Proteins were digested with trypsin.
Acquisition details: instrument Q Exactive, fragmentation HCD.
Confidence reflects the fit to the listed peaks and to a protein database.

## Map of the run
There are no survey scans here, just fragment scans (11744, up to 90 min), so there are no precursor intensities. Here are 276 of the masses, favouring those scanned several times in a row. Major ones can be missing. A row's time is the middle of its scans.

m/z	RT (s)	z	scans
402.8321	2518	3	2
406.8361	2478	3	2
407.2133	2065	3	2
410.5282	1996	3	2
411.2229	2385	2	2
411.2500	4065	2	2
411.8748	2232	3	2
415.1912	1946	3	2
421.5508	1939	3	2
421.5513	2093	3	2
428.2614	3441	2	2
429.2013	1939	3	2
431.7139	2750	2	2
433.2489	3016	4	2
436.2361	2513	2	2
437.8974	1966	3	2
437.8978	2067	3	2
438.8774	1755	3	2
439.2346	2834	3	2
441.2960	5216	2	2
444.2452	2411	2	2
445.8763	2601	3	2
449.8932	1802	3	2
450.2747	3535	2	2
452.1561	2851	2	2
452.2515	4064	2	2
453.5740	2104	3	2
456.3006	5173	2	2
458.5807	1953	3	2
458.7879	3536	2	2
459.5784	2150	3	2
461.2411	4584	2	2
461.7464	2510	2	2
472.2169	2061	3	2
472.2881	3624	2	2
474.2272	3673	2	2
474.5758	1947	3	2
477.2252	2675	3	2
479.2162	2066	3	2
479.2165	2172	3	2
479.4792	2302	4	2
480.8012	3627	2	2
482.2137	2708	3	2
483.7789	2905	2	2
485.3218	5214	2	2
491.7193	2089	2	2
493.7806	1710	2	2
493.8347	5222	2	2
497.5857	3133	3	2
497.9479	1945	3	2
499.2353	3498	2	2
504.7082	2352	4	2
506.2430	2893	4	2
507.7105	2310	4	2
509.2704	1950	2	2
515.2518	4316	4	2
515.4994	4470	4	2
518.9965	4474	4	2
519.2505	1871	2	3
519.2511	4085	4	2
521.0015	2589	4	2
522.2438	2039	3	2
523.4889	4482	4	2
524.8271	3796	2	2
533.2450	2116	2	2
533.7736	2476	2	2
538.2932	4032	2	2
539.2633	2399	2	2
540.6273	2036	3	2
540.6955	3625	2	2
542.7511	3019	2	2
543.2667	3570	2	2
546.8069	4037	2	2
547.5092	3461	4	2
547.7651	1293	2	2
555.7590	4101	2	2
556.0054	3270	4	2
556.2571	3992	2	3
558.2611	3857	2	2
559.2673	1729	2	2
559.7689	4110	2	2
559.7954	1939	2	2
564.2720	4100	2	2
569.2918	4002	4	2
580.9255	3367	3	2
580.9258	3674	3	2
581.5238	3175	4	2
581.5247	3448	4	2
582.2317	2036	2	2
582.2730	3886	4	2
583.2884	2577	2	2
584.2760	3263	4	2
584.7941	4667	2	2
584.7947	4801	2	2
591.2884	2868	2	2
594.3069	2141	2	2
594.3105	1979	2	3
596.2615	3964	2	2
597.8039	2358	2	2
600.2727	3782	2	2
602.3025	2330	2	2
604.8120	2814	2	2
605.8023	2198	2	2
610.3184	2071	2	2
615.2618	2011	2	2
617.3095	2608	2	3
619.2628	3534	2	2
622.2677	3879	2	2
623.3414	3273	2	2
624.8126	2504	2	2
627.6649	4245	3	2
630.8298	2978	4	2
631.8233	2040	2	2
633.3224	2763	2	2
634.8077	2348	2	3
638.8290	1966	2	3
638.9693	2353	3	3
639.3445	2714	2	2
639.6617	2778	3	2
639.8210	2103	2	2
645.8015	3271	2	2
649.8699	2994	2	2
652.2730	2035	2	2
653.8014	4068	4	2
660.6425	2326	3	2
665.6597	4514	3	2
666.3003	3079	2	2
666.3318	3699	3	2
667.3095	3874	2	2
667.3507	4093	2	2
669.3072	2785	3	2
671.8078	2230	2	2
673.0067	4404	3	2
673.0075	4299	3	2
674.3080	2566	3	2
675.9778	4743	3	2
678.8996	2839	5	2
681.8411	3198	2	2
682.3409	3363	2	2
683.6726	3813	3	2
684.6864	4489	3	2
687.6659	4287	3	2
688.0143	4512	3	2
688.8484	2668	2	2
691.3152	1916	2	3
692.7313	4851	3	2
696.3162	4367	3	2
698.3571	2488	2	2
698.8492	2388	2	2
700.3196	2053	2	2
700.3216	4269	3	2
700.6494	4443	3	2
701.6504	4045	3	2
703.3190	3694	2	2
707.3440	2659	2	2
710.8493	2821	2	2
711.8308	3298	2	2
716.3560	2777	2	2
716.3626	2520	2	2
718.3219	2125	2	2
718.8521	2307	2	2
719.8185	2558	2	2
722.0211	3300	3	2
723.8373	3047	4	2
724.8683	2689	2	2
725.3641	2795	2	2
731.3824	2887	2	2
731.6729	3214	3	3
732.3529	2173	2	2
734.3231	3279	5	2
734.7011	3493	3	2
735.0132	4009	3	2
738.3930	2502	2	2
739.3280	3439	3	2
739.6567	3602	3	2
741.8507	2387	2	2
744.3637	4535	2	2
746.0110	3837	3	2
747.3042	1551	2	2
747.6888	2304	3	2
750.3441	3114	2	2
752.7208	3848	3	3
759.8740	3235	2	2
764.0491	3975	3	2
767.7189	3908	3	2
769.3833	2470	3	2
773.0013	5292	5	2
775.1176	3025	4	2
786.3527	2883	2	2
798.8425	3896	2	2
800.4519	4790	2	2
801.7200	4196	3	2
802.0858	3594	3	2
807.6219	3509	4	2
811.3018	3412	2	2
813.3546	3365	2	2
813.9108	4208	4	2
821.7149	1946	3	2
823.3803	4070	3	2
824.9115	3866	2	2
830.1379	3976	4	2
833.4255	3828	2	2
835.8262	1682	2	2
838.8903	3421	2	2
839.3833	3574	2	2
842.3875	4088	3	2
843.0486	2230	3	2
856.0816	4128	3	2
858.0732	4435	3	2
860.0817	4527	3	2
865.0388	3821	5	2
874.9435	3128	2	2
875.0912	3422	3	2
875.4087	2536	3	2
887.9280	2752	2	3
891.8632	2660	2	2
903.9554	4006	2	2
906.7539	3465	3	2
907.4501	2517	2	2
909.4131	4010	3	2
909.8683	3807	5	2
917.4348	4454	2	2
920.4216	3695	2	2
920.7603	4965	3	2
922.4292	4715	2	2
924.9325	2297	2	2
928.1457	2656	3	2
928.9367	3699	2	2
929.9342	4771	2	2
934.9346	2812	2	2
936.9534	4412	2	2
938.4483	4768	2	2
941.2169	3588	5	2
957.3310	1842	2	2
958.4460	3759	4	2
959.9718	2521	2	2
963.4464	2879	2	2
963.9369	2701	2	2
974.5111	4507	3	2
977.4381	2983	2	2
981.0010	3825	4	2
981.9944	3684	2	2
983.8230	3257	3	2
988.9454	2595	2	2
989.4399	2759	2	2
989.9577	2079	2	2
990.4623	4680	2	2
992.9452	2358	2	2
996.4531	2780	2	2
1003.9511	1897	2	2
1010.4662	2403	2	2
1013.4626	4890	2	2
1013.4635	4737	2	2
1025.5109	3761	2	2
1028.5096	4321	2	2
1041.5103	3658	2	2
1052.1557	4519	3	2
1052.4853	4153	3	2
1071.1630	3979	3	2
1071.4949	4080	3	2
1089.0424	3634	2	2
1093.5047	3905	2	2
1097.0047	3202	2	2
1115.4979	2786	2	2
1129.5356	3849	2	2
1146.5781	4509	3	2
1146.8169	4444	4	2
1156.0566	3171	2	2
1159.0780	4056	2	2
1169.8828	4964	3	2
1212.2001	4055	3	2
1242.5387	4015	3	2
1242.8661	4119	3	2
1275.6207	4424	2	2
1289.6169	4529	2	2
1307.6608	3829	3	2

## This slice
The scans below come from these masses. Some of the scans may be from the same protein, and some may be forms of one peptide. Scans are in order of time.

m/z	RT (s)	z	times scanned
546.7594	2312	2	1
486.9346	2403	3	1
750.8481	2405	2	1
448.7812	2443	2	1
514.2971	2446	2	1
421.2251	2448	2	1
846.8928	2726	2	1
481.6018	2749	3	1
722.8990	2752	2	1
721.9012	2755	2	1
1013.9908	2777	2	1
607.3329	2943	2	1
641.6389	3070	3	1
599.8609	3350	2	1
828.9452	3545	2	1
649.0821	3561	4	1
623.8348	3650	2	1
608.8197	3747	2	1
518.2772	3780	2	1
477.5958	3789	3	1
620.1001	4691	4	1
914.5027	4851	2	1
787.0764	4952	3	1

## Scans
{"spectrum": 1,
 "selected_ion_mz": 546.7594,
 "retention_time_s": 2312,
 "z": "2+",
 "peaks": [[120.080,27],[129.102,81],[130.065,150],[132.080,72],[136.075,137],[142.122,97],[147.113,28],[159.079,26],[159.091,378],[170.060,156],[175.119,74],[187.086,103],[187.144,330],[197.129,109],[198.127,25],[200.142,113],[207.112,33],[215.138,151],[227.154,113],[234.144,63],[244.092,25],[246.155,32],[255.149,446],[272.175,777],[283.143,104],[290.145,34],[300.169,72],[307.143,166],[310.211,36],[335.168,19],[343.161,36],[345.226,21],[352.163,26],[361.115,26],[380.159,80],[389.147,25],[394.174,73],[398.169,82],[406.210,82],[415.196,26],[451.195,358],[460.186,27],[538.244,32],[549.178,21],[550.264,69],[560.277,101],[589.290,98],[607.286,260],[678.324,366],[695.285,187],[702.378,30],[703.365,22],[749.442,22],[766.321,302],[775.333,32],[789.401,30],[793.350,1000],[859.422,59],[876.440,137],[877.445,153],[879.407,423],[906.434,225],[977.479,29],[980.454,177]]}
Fragment matches:
147.11 → y1 +K
234.14 → y2 +S
394.17 → y3 +C(cam)
451.20 → y4 +G
550.26 → y5 +V
607.29 → y6 +G
678.32 → y7 +A
793.35 → y8 +D
906.43 → y9 +I
300.17 → b2 +WI
415.20 → b3 +D
129.10 → y1-18
775.33 → y8-18
272.18 → a2
538.24 → p-17(2+)
244.09 → int DAG
343.16 → int DAGV
159.09 → immonium W
Match: WIDAGVGC(cam)SK
Confidence: confident
Probable second peptide in the scan: ITLAC(cam)EVC(cam)K (2+), giving b2 215.14, y2 307.14, y3 406.21, y5 695.29, y6 766.32, y7 879.41, y8 980.45

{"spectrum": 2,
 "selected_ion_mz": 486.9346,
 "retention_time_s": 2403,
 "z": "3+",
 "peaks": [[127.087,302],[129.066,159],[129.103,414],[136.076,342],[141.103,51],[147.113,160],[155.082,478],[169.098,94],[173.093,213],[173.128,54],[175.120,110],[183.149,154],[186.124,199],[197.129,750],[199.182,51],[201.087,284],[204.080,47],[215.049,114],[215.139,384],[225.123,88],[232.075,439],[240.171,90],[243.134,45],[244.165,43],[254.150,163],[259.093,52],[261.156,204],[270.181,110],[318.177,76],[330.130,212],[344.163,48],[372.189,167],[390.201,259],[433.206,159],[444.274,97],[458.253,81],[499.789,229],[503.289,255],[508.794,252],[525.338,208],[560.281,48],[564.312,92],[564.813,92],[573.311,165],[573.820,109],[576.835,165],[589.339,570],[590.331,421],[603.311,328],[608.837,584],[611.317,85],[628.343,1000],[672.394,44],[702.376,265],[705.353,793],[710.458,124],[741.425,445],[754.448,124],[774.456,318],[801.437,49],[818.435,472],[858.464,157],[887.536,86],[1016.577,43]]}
Fragment matches:
147.11 → y1 +K
589.34 → y5
774.46 → y7 +GK
887.54 → y8 +I
444.27 → y8(2+)
1016.58 → y9 +E
508.79 → y9(2+)
573.31 → y10(2+) +E
608.84 → y11(2+) +A
243.13 → b2 +EI
129.10 → y1-18
525.34 → y5-64
710.46 → y7-64
499.79 → y9-18(2+)
564.31 → y10-18(2+)
576.84 → y11-64(2+)
225.12 → b2-18
215.14 → a2
330.13 → int AEE
344.16 → int PVM(ox)
564.81 → y10-18(2+) iso1
Match: EIAEEIGKPVM(ox)VK
Confidence: confident

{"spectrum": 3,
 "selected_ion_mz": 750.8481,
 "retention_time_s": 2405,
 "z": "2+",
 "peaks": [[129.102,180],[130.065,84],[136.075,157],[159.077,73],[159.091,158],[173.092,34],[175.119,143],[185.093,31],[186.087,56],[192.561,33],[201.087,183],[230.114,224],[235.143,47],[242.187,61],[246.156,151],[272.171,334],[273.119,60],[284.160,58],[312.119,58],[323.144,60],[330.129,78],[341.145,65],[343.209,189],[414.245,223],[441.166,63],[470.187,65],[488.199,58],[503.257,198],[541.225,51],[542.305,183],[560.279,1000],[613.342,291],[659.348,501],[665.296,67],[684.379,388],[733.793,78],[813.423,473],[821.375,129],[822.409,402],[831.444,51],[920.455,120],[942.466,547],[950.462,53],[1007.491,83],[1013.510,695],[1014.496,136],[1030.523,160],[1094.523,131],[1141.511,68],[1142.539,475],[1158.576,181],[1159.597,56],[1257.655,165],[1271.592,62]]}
Fragment matches:
175.12 → y1 +R
272.17 → y2 +P
343.21 → y3 +A
414.25 → y4 +A
542.31 → y5 +Q
613.34 → y6 +A
684.38 → y7 +A
813.42 → y8 +E
942.47 → y9 +E
1013.51 → y10 +A
1142.54 → y11 +E
1271.59 → y12 +E
159.08 → b2 +SA
230.11 → b3 +A
488.20 → b5 +EE
341.15 → b4-18
470.19 → b5-18
541.23 → b6-18
173.09 → int AE-28
201.09 → int AE
312.12 → int AEE-18
330.13 → int AEE
Match: SAAEEAEEAAQAAPR
Confidence: confident

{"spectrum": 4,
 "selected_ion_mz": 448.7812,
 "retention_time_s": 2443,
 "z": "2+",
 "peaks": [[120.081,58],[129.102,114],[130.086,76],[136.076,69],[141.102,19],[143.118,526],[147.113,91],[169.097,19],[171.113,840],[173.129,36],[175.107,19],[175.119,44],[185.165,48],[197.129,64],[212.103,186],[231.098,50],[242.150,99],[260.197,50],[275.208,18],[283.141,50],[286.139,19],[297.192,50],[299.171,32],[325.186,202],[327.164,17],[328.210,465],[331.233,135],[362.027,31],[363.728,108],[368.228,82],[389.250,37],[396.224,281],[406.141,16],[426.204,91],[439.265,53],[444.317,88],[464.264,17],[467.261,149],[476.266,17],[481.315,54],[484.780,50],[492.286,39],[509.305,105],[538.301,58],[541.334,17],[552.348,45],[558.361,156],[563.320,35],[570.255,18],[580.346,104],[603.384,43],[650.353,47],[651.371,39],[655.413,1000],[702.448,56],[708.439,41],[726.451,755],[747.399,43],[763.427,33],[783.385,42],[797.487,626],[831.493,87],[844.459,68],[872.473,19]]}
Fragment matches:
147.11 → y1 +K
260.20 → y2 +L
331.23 → y3 +A
444.32 → y4 +I
558.36 → y5 +N
655.41 → y6 +P
328.21 → y6(2+)
726.45 → y7 +A
363.73 → y7(2+)
797.49 → y8 +A
171.11 → b2 +VA
242.15 → b3 +A
129.10 → y1-18
130.09 → y1-17
541.33 → y5-17
143.12 → a2
141.10 → int AP-28
169.10 → int AP
212.10 → int PN
283.14 → int APN
299.17 → int NIA
325.19 → int PNI
396.22 → int APNI
509.31 → int PNIAL
Match: VAAPNIALK
Confidence: confident

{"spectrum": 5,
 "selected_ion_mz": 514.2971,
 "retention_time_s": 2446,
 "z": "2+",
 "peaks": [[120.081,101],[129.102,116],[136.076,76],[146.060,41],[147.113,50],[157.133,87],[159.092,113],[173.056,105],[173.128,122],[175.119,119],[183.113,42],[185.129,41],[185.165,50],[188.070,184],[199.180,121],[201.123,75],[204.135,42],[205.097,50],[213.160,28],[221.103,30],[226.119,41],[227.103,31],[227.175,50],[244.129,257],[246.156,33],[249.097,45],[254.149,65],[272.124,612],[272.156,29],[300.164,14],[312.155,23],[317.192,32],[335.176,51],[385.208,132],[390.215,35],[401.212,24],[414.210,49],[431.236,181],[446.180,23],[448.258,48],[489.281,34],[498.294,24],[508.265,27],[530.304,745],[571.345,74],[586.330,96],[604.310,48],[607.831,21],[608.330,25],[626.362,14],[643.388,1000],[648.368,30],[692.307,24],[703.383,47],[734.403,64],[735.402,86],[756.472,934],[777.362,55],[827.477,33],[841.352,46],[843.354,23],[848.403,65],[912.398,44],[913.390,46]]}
Fragment matches:
175.12 → y1 +R
246.16 → y2 +A
317.19 → y3 +A
431.24 → y4 +N
530.30 → y5 +V
643.39 → y6 +I
756.47 → y7 +I
173.06 → b2 +DG
272.12 → b3 +V
385.21 → b4 +I
498.29 → b5 +I
300.16 → y3-17
414.21 → y4-17
626.36 → y6-17
244.13 → a3
185.17 → int VI-28
199.18 → int II-28
213.16 → int VI
227.18 → int II
Match: DGVIIVNAAR
Confidence: confident

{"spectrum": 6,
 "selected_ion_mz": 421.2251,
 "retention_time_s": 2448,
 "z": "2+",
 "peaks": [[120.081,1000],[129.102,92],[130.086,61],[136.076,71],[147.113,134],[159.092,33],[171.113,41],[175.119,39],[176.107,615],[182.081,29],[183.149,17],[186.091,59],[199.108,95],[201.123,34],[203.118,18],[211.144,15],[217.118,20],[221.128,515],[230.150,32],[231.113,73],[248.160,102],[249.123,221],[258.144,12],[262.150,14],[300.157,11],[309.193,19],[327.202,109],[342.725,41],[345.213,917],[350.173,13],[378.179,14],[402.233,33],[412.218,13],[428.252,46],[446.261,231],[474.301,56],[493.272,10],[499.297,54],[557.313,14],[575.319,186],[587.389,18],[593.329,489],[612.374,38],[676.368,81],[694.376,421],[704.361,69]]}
Fragment matches:
147.11 → y1 +K
248.16 → y2 +T
345.21 → y3 +P
446.26 → y4 +T
593.33 → y5 +F
694.38 → y6 +T
249.12 → b2 +FT
129.10 → y1-18
130.09 → y1-17
230.15 → y2-18
327.20 → y3-18
428.25 → y4-18
575.32 → y5-18
676.37 → y6-18
231.11 → b2-18
378.18 → b3-18
221.13 → a2
412.22 → p-18(2+)
171.11 → int TP-28
199.11 → int TP
300.16 → int TPT
350.17 → int TFT
120.08 → immonium F
Match: FTFTPTK
Confidence: confident

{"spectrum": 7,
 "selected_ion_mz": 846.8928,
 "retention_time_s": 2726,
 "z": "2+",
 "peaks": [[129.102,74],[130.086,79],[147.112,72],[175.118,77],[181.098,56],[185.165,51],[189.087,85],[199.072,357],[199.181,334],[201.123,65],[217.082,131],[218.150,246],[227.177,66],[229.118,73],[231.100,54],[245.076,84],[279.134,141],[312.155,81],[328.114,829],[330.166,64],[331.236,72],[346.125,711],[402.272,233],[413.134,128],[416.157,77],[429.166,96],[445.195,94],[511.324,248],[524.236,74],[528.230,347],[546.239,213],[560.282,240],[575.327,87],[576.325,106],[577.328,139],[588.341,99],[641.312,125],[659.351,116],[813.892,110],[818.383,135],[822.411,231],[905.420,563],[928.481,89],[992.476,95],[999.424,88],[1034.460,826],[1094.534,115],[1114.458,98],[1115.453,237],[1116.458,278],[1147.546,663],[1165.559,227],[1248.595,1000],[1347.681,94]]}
Fragment matches:
147.11 → y1 +K
218.15 → y2 +A
331.24 → y3 +L
402.27 → y4 +A
588.34 → y6 +AD
818.38 → y8 +DD
905.42 → y9 +S
1034.46 → y10 +E
1147.55 → y11 +I
1248.60 → y12 +T
1347.68 → y13 +V
217.08 → b2 +DT
346.13 → b3 +E
445.20 → b4 +V
546.24 → b5 +T
129.10 → y1-18
130.09 → y1-17
201.12 → y2-17
199.07 → b2-18
328.11 → b3-18
528.23 → b5-18
641.31 → b6-18
189.09 → a2
229.12 → int EV
312.16 → int TEV-18
330.17 → int TEV
Match: DTEVTIESDDADALAK
Confidence: confident

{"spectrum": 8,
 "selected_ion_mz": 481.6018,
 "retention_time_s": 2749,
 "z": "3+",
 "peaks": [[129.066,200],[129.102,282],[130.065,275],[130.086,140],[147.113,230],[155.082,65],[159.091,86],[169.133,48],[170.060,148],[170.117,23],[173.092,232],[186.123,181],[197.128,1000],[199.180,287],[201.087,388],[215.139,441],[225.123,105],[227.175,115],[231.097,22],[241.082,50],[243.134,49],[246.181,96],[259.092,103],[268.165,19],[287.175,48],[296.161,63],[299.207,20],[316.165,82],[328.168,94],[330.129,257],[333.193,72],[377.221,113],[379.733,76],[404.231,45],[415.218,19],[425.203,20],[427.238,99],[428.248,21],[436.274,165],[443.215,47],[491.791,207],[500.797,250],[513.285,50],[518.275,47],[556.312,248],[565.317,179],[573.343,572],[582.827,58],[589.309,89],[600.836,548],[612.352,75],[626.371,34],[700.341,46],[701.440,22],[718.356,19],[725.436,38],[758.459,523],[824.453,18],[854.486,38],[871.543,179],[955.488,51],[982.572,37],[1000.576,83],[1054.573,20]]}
Against scan 2, this peptide measures about 16.00 Da lighter. The peaks in common include scan 2's b2 and y1. Shifted by that mass, divided by the ion's charge: that scan's y5 to 573.34, y7 to 758.46, y8 to 871.54, y8(2+) to 436.27, y9 to 1000.58.
Fragment matches:
147.11 → y1 +K
246.18 → y2 +V
377.22 → y3 +M
573.34 → y5 +PV
287.18 → y5(2+)
701.44 → y6 +K
758.46 → y7 +G
379.73 → y7(2+)
871.54 → y8 +I
436.27 → y8(2+)
1000.58 → y9 +E
500.80 → y9(2+)
565.32 → y10(2+) +E
600.84 → y11(2+) +A
243.13 → b2 +EI
443.22 → b4 +AE
129.10 → y1-18
130.09 → y1-17
556.31 → y5-17
982.57 → y9-18
491.79 → y9-18(2+)
225.12 → b2-18
296.16 → b3-18
425.20 → b4-18
215.14 → a2
415.22 → a4
169.13 → int PV-28
173.09 → int AE-28
186.12 → int GK
197.13 → int PV
201.09 → int AE
231.10 → int EE-28
241.08 → int EE-18
259.09 → int EE
299.21 → int IGK
328.17 → int PVM
330.13 → int AEE
427.24 → int PVMV
428.25 → int EIGK
Match: EIAEEIGKPVMVK
Confidence: confident

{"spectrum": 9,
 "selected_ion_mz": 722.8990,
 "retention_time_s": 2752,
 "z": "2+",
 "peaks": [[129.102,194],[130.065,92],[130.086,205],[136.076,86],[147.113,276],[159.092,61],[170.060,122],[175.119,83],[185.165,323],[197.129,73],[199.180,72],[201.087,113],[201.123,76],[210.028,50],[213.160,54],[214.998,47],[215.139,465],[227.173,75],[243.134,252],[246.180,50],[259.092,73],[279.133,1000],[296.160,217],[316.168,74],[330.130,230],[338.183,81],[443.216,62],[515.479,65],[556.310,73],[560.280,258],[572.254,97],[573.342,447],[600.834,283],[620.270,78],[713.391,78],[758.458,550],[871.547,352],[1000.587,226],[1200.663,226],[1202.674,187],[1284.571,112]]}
Fragment matches:
147.11 → y1 +K
246.18 → y2 +V
573.34 → y5 +PVM
758.46 → y7 +GK
871.55 → y8 +I
1000.59 → y9 +E
1200.66 → y11 +AE
600.83 → y11(2+)
243.13 → b2 +EI
443.22 → b4 +AE
572.25 → b5 +E
129.10 → y1-18
130.09 → y1-17
556.31 → y5-17
296.16 → b3-18
215.14 → a2
713.39 → p-17(2+)
197.13 → int PV
201.09 → int AE
259.09 → int EE
330.13 → int AEE
Match: EIAEEIGKPVMVK with an M+2 precursor
Confidence: probable

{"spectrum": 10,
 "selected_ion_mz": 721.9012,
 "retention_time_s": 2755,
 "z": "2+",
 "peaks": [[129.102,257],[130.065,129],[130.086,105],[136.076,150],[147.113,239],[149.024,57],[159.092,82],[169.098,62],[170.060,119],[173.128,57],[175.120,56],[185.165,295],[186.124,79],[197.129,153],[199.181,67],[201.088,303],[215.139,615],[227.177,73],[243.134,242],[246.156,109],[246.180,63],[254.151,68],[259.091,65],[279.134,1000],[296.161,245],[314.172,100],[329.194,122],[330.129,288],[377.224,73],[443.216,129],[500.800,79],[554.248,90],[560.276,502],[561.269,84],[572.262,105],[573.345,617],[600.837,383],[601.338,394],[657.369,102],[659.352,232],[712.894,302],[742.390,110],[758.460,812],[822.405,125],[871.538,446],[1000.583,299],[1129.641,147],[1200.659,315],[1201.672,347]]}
Same neutral mass as scan 8, at another charge and at about the same time. The peaks in common include scan 8's y2, y3, y5, y7, y8, y9, y9(2+) and y11(2+).
Fragment matches:
147.11 → y1 +K
246.18 → y2 +V
377.22 → y3 +M
573.35 → y5 +PV
758.46 → y7 +GK
871.54 → y8 +I
1000.58 → y9 +E
500.80 → y9(2+)
1129.64 → y10 +E
1200.66 → y11 +A
600.84 → y11(2+)
657.37 → y12(2+) +I
243.13 → b2 +EI
314.17 → b3 +A
443.22 → b4 +E
572.26 → b5 +E
129.10 → y1-18
130.09 → y1-17
296.16 → b3-18
554.25 → b5-18
215.14 → a2
712.89 → p-18(2+)
186.12 → int GK
197.13 → int PV
201.09 → int AE
259.09 → int EE
330.13 → int AEE
601.34 → y11(2+) iso1
1201.67 → y11 iso1
Match: EIAEEIGKPVMVK
Confidence: confident

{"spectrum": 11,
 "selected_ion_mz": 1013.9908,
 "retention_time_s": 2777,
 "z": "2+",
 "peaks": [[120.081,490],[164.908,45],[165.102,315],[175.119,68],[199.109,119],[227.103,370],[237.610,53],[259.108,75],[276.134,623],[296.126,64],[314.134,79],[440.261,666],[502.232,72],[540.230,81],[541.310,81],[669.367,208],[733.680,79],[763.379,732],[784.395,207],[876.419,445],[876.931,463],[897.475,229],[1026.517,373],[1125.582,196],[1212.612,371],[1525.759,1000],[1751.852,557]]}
Fragment matches:
175.12 → y1 +R
440.26 → y4 +PPA
541.31 → y5 +T
669.37 → y6 +Q
784.40 → y7 +D
897.48 → y8 +L
1026.52 → y9 +E
1125.58 → y10 +V
1212.61 → y11 +S
1525.76 → y14 +PSE
763.38 → y14(2+)
1751.85 → y16 +PE
876.42 → y16(2+)
276.13 → b2 +FQ
502.23 → b4 +PE
259.11 → b2-17
199.11 → int TP
227.10 → int PE
296.13 → int EPS-18
314.13 → int EPS
540.23 → int PEPSE
120.08 → immonium F
Match: FQPEPSESVELDQTPPAR
Confidence: confident

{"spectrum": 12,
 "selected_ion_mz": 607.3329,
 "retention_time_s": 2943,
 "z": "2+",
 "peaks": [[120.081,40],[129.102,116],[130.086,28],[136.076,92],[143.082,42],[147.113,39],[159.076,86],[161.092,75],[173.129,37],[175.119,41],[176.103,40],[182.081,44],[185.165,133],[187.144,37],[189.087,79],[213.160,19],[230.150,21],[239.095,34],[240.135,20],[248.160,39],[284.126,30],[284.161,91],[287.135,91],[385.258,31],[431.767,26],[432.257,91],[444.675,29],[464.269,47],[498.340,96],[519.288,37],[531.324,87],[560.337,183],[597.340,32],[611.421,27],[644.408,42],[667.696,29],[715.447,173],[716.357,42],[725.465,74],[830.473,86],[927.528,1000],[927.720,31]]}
Fragment matches:
175.12 → y1 +R
432.26 → y4 +SLG
531.32 → y5 +V
644.41 → y6 +L
715.45 → y7 +A
830.47 → y8 +D
927.53 → y9 +P
464.27 → y9(2+)
159.08 → b2 +TG
287.14 → b3 +Q
519.29 → y10-18(2+)
185.17 → int LV-28
213.16 → int LV
284.13 → int PDA
Match: TGQPDALVSLGR
Confidence: confident

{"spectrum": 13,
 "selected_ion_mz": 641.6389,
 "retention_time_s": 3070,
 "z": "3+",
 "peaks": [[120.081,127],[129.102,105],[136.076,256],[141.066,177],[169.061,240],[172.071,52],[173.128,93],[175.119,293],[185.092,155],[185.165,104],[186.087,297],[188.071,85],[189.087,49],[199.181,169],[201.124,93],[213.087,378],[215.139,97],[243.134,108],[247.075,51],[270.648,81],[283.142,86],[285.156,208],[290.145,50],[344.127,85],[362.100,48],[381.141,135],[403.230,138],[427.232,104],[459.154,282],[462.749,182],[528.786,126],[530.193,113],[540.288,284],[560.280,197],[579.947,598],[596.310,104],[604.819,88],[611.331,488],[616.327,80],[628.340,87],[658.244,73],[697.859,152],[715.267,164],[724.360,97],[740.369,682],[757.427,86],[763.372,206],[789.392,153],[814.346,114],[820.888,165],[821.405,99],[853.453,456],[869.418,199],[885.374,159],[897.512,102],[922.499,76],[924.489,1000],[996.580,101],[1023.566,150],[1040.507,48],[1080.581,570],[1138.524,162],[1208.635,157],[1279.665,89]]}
Fragment matches:
175.12 → y1 +R
290.15 → y2 +D
403.23 → y3 +L
540.29 → y4 +H
270.65 → y4(2+)
611.33 → y5 +A
740.37 → y6 +E
853.45 → y7 +I
427.23 → y7(2+)
924.49 → y8 +A
462.75 → y8(2+)
1023.57 → y9 +V
1080.58 → y10 +G
1208.64 → y11 +Q
604.82 → y11(2+)
1279.67 → y12 +A
697.86 → y13(2+) +D
763.37 → y14(2+) +M
820.89 → y15(2+) +D
869.42 → y16(2+) +P
579.95 → y16(3+)
186.09 → b2 +AN
283.14 → b3 +P
715.27 → b7
596.31 → y11-17(2+)
169.06 → b2-17
381.14 → b4-17
185.09 → int PD-28
213.09 → int PD
215.14 → int IE-28
243.13 → int IE
247.08 → int DM
285.16 → int QGV
344.13 → int PDM
362.10 → int DMD
459.15 → int PDMD
530.19 → int PDMDA
Match: ANPDMDAQGVAIEAHLDR
Confidence: confident

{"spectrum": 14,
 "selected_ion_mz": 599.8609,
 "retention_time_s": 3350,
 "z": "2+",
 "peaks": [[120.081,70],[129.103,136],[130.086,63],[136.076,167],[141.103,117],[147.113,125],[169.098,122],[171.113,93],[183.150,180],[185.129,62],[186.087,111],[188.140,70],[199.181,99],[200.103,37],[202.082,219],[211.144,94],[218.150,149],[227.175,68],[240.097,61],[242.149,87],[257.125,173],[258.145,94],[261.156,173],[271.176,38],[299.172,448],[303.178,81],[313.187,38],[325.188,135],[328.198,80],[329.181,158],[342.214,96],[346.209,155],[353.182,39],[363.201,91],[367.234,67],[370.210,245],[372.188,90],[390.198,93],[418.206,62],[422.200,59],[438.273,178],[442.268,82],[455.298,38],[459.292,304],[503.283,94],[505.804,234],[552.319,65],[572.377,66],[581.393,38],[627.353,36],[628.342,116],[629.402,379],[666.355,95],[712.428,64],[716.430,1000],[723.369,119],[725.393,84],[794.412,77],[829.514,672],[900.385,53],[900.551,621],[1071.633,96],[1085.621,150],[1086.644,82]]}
Fragment matches:
147.11 → y1 +K
218.15 → y2 +A
346.21 → y3 +Q
459.29 → y4 +L
572.38 → y5 +I
629.40 → y6 +G
716.43 → y7 +S
829.51 → y8 +L
900.55 → y9 +A
171.11 → b2 +LG
299.17 → b3 +Q
370.21 → b4 +A
129.10 → y1-18
130.09 → y1-17
328.20 → y3-18
329.18 → y3-17
442.27 → y4-17
505.80 → y10-18(2+)
353.18 → b4-17
552.32 → b6-18
271.18 → a3
342.21 → a4
185.13 → int AL
186.09 → int GQ
199.18 → int IL-28
200.10 → int QA
227.18 → int IL
242.15 → int LQ
257.13 → int GQA
258.15 → int LSG
313.19 → int QAL
Match: LGQALSGILQAK
Confidence: confident

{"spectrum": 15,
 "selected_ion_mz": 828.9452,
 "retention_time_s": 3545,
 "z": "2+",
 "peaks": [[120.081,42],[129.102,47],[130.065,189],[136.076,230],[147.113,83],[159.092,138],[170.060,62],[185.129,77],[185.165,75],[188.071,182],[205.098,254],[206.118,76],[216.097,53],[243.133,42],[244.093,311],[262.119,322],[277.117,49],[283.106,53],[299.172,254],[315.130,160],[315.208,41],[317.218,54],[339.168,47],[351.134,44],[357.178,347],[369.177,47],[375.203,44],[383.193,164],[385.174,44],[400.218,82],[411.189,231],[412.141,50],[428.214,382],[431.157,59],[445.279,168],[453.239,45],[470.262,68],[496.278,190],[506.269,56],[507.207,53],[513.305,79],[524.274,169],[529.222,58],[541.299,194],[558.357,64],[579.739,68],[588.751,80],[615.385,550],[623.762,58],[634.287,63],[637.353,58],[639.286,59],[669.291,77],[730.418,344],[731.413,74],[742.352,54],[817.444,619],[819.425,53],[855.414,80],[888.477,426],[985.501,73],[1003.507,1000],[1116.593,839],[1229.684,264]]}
Fragment matches:
147.11 → y1 +K
317.22 → y3 +AV
445.28 → y5 +GA
558.36 → y6 +L
615.39 → y7 +G
730.42 → y8 +N(deam)
817.44 → y9 +S
888.48 → y10 +A
1003.51 → y11 +D
1116.59 → y12 +L
1229.68 → y13 +L
185.13 → b2 +LA
299.17 → b3 +N
428.21 → b4 +E
541.30 → b5 +L
129.10 → y1-18
400.22 → y9-18(2+)
985.50 → y11-18
411.19 → b4-17
524.27 → b5-17
637.35 → b6-17
513.31 → a5
216.10 → int NE-28
243.13 → int EL
244.09 → int NE
315.13 → int ANE
339.17 → int NEL-18
357.18 → int NEL
470.26 → int NELL
Match: LANELLDASN(deam)GLGAAVK
Confidence: confident

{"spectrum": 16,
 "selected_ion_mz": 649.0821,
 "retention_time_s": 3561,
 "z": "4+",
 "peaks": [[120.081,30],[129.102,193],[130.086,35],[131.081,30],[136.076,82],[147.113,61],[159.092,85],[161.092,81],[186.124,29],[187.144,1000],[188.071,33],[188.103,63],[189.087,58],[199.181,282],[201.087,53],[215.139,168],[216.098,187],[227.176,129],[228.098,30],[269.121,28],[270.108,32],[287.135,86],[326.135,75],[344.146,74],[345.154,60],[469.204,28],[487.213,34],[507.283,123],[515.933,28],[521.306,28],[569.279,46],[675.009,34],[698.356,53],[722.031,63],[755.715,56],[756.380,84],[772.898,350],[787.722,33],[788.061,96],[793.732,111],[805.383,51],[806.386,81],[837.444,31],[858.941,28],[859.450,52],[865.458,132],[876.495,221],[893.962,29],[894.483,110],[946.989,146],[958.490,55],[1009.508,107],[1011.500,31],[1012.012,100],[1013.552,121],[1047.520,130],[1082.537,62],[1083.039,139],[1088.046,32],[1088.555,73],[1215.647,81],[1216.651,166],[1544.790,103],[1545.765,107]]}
Fragment matches:
147.11 → y1 +K
521.31 → y5
876.50 → y9
1013.55 → y10 +H
507.28 → y10(2+)
1544.79 → y15
772.90 → y15(2+)
865.46 → y17(2+) +GK
946.99 → y18(2+) +Y
1011.50 → y19(2+) +E
698.36 → y20(3+) +A
1082.54 → y21(2+) +A
722.03 → y21(3+)
755.72 → y22(3+) +T
793.73 → y23(3+) +N
215.14 → b2 +TI
129.10 → y1-18
130.09 → y1-17
187.14 → a2
186.12 → int GK
188.10 → int NT-28
201.09 → int AE
216.10 → int NT
270.11 → int PGD
287.14 → int NTA
120.08 → immonium F
136.08 → immonium Y
1083.04 → y21(2+) iso1
Match: TINTAAEYGKPGDYVHGANIAGFVK
Confidence: confident

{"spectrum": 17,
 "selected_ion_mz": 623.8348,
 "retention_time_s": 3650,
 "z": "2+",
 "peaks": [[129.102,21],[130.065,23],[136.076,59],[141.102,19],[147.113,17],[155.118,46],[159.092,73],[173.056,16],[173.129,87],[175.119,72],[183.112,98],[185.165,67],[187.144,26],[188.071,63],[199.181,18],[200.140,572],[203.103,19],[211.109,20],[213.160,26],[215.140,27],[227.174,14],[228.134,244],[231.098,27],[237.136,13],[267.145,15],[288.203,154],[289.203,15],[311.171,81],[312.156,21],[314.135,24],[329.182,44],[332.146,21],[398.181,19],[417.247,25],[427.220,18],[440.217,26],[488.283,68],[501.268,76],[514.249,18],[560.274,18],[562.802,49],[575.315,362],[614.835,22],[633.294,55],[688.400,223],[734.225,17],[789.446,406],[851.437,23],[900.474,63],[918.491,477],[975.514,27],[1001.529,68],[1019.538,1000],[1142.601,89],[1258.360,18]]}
Fragment matches:
175.12 → y1 +R
288.20 → y2 +L
417.25 → y3 +E
488.28 → y4 +A
575.32 → y5 +S
688.40 → y6 +L
789.45 → y7 +T
918.49 → y8 +E
1019.54 → y9 +T
228.13 → b2 +NL
329.18 → b3 +T
900.47 → y8-18
1001.53 → y9-18
501.27 → y9-18(2+)
211.11 → b2-17
311.17 → b3-18
312.16 → b3-17
440.22 → b4-18
200.14 → a2
614.84 → p-18(2+)
187.14 → int LT-28
203.10 → int TE-28
215.14 → int LT
231.10 → int TE
314.14 → int TET-18
332.15 → int TET
Match: NLTETLSAELR
Confidence: confident

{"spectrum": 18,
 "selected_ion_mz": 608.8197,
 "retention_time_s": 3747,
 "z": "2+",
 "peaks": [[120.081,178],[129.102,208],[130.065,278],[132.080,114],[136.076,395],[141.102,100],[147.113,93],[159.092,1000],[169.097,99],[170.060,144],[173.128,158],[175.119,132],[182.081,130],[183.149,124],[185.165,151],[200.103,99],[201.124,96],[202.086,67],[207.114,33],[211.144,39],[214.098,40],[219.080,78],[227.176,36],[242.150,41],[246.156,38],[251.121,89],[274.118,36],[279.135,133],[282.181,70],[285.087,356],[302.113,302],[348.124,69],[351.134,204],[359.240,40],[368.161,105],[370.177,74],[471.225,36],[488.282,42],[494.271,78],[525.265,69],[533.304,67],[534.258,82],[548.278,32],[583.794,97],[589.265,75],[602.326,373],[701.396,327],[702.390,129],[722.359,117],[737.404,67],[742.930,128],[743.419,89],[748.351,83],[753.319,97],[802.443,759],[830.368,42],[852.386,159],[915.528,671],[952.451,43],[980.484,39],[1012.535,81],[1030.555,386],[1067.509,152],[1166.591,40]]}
Fragment matches:
175.12 → y1 +R
246.16 → y2 +A
359.24 → y3 +L
488.28 → y4 +E
602.33 → y5 +N
701.40 → y6 +V
802.44 → y7 +T
915.53 → y8 +L
1030.56 → y9 +D
302.11 → b2 +WD
1012.54 → y9-18
274.12 → a2
173.13 → int TV-28
201.12 → int TV
159.09 → immonium W
Match: WDLTVNELAR
Confidence: confident

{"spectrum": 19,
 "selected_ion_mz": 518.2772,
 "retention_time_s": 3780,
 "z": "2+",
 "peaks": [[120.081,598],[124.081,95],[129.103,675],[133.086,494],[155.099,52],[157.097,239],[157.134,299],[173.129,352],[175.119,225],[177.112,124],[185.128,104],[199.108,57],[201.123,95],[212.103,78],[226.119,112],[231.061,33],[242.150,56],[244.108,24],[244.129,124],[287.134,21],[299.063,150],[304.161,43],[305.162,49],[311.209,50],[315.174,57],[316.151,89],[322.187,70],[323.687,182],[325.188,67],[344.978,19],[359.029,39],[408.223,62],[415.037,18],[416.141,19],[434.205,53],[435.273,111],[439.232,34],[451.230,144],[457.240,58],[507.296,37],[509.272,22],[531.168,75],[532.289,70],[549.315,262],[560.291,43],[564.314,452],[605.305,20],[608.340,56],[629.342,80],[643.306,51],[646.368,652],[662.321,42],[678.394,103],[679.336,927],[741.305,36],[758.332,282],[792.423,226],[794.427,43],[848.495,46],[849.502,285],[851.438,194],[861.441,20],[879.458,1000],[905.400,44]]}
Fragment matches:
175.12 → y1 +R
304.16 → y2 +E
451.23 → y3 +F
564.31 → y4 +L
679.34 → y5 +D
792.42 → y6 +I
879.46 → y7 +S
157.10 → b2 +GV
244.13 → b3 +S
861.44 → b8
287.13 → y2-17
434.21 → y3-17
662.32 → y5-17
226.12 → b3-18
129.10 → a2
509.27 → p-18(2+)
173.13 → int SI-28
201.12 → int SI
316.15 → int SID
120.08 → immonium F
Match: GVSIDLFER
Confidence: confident

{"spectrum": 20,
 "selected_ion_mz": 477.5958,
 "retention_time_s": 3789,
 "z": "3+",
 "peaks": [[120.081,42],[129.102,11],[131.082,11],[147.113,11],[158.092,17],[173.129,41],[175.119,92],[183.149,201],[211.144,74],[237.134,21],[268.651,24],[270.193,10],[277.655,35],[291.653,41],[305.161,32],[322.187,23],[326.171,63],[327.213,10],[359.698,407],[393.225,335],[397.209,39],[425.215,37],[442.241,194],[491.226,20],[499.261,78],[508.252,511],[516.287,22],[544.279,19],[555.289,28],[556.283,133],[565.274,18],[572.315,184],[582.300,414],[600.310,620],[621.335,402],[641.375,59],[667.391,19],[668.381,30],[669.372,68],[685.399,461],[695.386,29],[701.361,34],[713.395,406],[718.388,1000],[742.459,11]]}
Fragment matches:
175.12 → y1 +R
322.19 → y2 +F
393.23 → y3 +A
508.25 → y4 +D
621.34 → y5 +L
718.39 → y6 +P
359.70 → y6(2+)
270.19 → b2 +RL
327.21 → b3 +G
442.24 → b4 +D
499.26 → b5 +G
600.31 → b6 +T
713.40 → b7 +L
158.09 → y1-17
305.16 → y2-17
491.23 → y4-17
701.36 → y6-17
544.28 → y10-17(2+)
425.22 → b4-17
582.30 → b6-18
291.65 → b6-18(2+)
695.39 → b7-18
397.21 → b8-17(2+)
572.32 → a6
685.40 → a7
183.15 → int LP-28
211.14 → int LP
326.17 → int PLD
120.08 → immonium F
Match: RLGDGTLPLDAFR
Confidence: confident

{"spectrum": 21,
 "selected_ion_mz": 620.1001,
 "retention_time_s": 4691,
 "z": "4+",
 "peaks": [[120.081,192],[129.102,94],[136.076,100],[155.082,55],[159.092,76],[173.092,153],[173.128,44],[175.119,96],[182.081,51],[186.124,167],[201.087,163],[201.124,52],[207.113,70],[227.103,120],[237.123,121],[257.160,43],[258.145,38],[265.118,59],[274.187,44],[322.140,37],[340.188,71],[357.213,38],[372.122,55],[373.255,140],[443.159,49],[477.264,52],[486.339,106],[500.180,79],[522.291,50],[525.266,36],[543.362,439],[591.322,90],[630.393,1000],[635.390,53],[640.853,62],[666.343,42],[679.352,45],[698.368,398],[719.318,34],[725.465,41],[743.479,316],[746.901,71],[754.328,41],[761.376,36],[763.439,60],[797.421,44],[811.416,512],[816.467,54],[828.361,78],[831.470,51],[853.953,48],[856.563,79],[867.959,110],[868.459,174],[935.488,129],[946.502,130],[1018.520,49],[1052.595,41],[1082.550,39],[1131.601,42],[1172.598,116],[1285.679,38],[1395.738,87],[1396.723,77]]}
Fragment matches:
175.12 → y1 +R
274.19 → y2 +V
373.26 → y3 +V
486.34 → y4 +L
543.36 → y5 +G
630.39 → y6 +S
743.48 → y7 +L
856.56 → y8 +L
831.47 → y15(2+)
265.12 → b2 +TY
322.14 → b3 +G
816.47 → b8
477.26 → b9(2+) +H
1052.60 → b10 +V
591.32 → b11(2+) +E
640.85 → b12(2+) +V
1395.74 → b13 +D
698.37 → b13(2+)
746.90 → b14(2+) +P
811.42 → b15(2+) +E
867.96 → b16(2+) +L
257.16 → y2-17
725.47 → y7-18
237.12 → a2
173.13 → int LS-28
186.12 → int GK
201.12 → int LS
227.10 → int PE
258.15 → int LSG
340.19 → int PEL
357.21 → int SGLV
136.08 → immonium Y
868.46 → b16(2+) iso1
Match: TYGKPVAVHVEVDPELLSGLVVR
Confidence: confident

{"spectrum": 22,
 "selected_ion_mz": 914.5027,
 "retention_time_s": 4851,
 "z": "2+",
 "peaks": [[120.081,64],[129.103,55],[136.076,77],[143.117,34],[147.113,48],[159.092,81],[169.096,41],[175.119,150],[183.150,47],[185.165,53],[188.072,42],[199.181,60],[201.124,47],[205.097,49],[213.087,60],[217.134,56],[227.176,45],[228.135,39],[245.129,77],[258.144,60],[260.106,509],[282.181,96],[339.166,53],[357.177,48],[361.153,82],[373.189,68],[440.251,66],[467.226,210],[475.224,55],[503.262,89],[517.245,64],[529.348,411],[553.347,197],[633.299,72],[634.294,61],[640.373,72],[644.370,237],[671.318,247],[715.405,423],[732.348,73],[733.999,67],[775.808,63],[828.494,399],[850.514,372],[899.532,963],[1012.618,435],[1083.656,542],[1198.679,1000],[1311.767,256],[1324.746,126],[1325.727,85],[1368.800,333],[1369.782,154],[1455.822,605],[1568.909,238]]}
Fragment matches:
175.12 → y1 +R
529.35 → y4 +QLI
644.37 → y5 +D
715.41 → y6 +A
828.49 → y7 +L
899.53 → y8 +A
1012.62 → y9 +I
1083.66 → y10 +A
1198.68 → y11 +D
1311.77 → y12 +I
1368.80 → y13 +G
1455.82 → y14 +S
1568.91 → y15 +L
260.11 → b2 +VC(cam)
373.19 → b3 +L
517.25 → b5 +SG
199.18 → int LI-28
201.12 → int LS
227.18 → int LI
258.14 → int LSG
357.18 → int DQL
361.15 → int C(cam)LS
Match: VC(cam)LSGIDAIALADQLIR
Confidence: confident

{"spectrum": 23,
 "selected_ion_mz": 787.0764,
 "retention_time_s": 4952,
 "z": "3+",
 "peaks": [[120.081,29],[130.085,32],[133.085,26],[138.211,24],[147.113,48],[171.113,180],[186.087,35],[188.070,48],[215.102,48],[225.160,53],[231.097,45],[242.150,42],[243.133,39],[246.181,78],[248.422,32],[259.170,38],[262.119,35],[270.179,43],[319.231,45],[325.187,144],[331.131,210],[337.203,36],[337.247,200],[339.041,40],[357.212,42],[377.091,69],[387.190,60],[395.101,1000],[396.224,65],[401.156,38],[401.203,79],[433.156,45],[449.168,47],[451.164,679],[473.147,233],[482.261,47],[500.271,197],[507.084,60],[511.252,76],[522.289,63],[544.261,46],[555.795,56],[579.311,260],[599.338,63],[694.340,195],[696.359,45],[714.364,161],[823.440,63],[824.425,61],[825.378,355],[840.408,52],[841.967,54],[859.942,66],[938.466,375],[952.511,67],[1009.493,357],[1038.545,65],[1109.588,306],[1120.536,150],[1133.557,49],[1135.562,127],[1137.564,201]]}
Fragment matches:
147.11 → y1 +K
246.18 → y2 +V
522.29 → y4 +FE
579.31 → y5 +G
694.34 → y6 +D
825.38 → y7 +M
938.47 → y8 +L
1009.49 → y9 +A
1137.56 → y10 +Q
823.44 → y15(2+)
171.11 → b2 +VA
270.18 → b3 +V
500.27 → b5 +TE
599.34 → b6 +V
714.36 → b7 +D
1038.55 → b10 +PIN
1109.59 → b11 +A
130.09 → y1-17
357.21 → y3-18
1120.54 → y10-17
482.26 → b5-18
696.36 → b7-18
186.09 → int NA
215.10 → int VD
231.10 → int TE
242.15 → int LQ
325.19 → int PIN
396.22 → int PINA
401.20 → int AVTE
449.17 → int DGFE
451.16 → int MDGF
120.08 → immonium F
Match: VAVTEVDPINALQALMDGFEVK
Confidence: confident

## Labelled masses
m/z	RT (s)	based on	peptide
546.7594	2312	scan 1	WIDAGVGC(cam)SK
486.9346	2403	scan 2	EIAEEIGKPVM(ox)VK
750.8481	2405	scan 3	SAAEEAEEAAQAAPR
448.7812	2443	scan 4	VAAPNIALK
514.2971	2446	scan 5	DGVIIVNAAR
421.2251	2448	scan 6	FTFTPTK
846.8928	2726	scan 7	DTEVTIESDDADALAK
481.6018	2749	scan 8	EIAEEIGKPVMVK
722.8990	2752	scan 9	EIAEEIGKPVMVK with an M+2 precursor
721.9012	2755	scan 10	EIAEEIGKPVMVK
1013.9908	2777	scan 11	FQPEPSESVELDQTPPAR
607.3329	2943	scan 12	TGQPDALVSLGR
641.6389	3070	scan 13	ANPDMDAQGVAIEAHLDR
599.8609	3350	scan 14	LGQALSGILQAK
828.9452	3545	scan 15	LANELLDASN(deam)GLGAAVK
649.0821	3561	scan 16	TINTAAEYGKPGDYVHGANIAGFVK
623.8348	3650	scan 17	NLTETLSAELR
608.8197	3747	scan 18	WDLTVNELAR
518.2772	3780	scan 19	GVSIDLFER
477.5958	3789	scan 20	RLGDGTLPLDAFR
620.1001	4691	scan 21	TYGKPVAVHVEVDPELLSGLVVR
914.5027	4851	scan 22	VC(cam)LSGIDAIALADQLIR
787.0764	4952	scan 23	VAVTEVDPINALQALMDGFEVK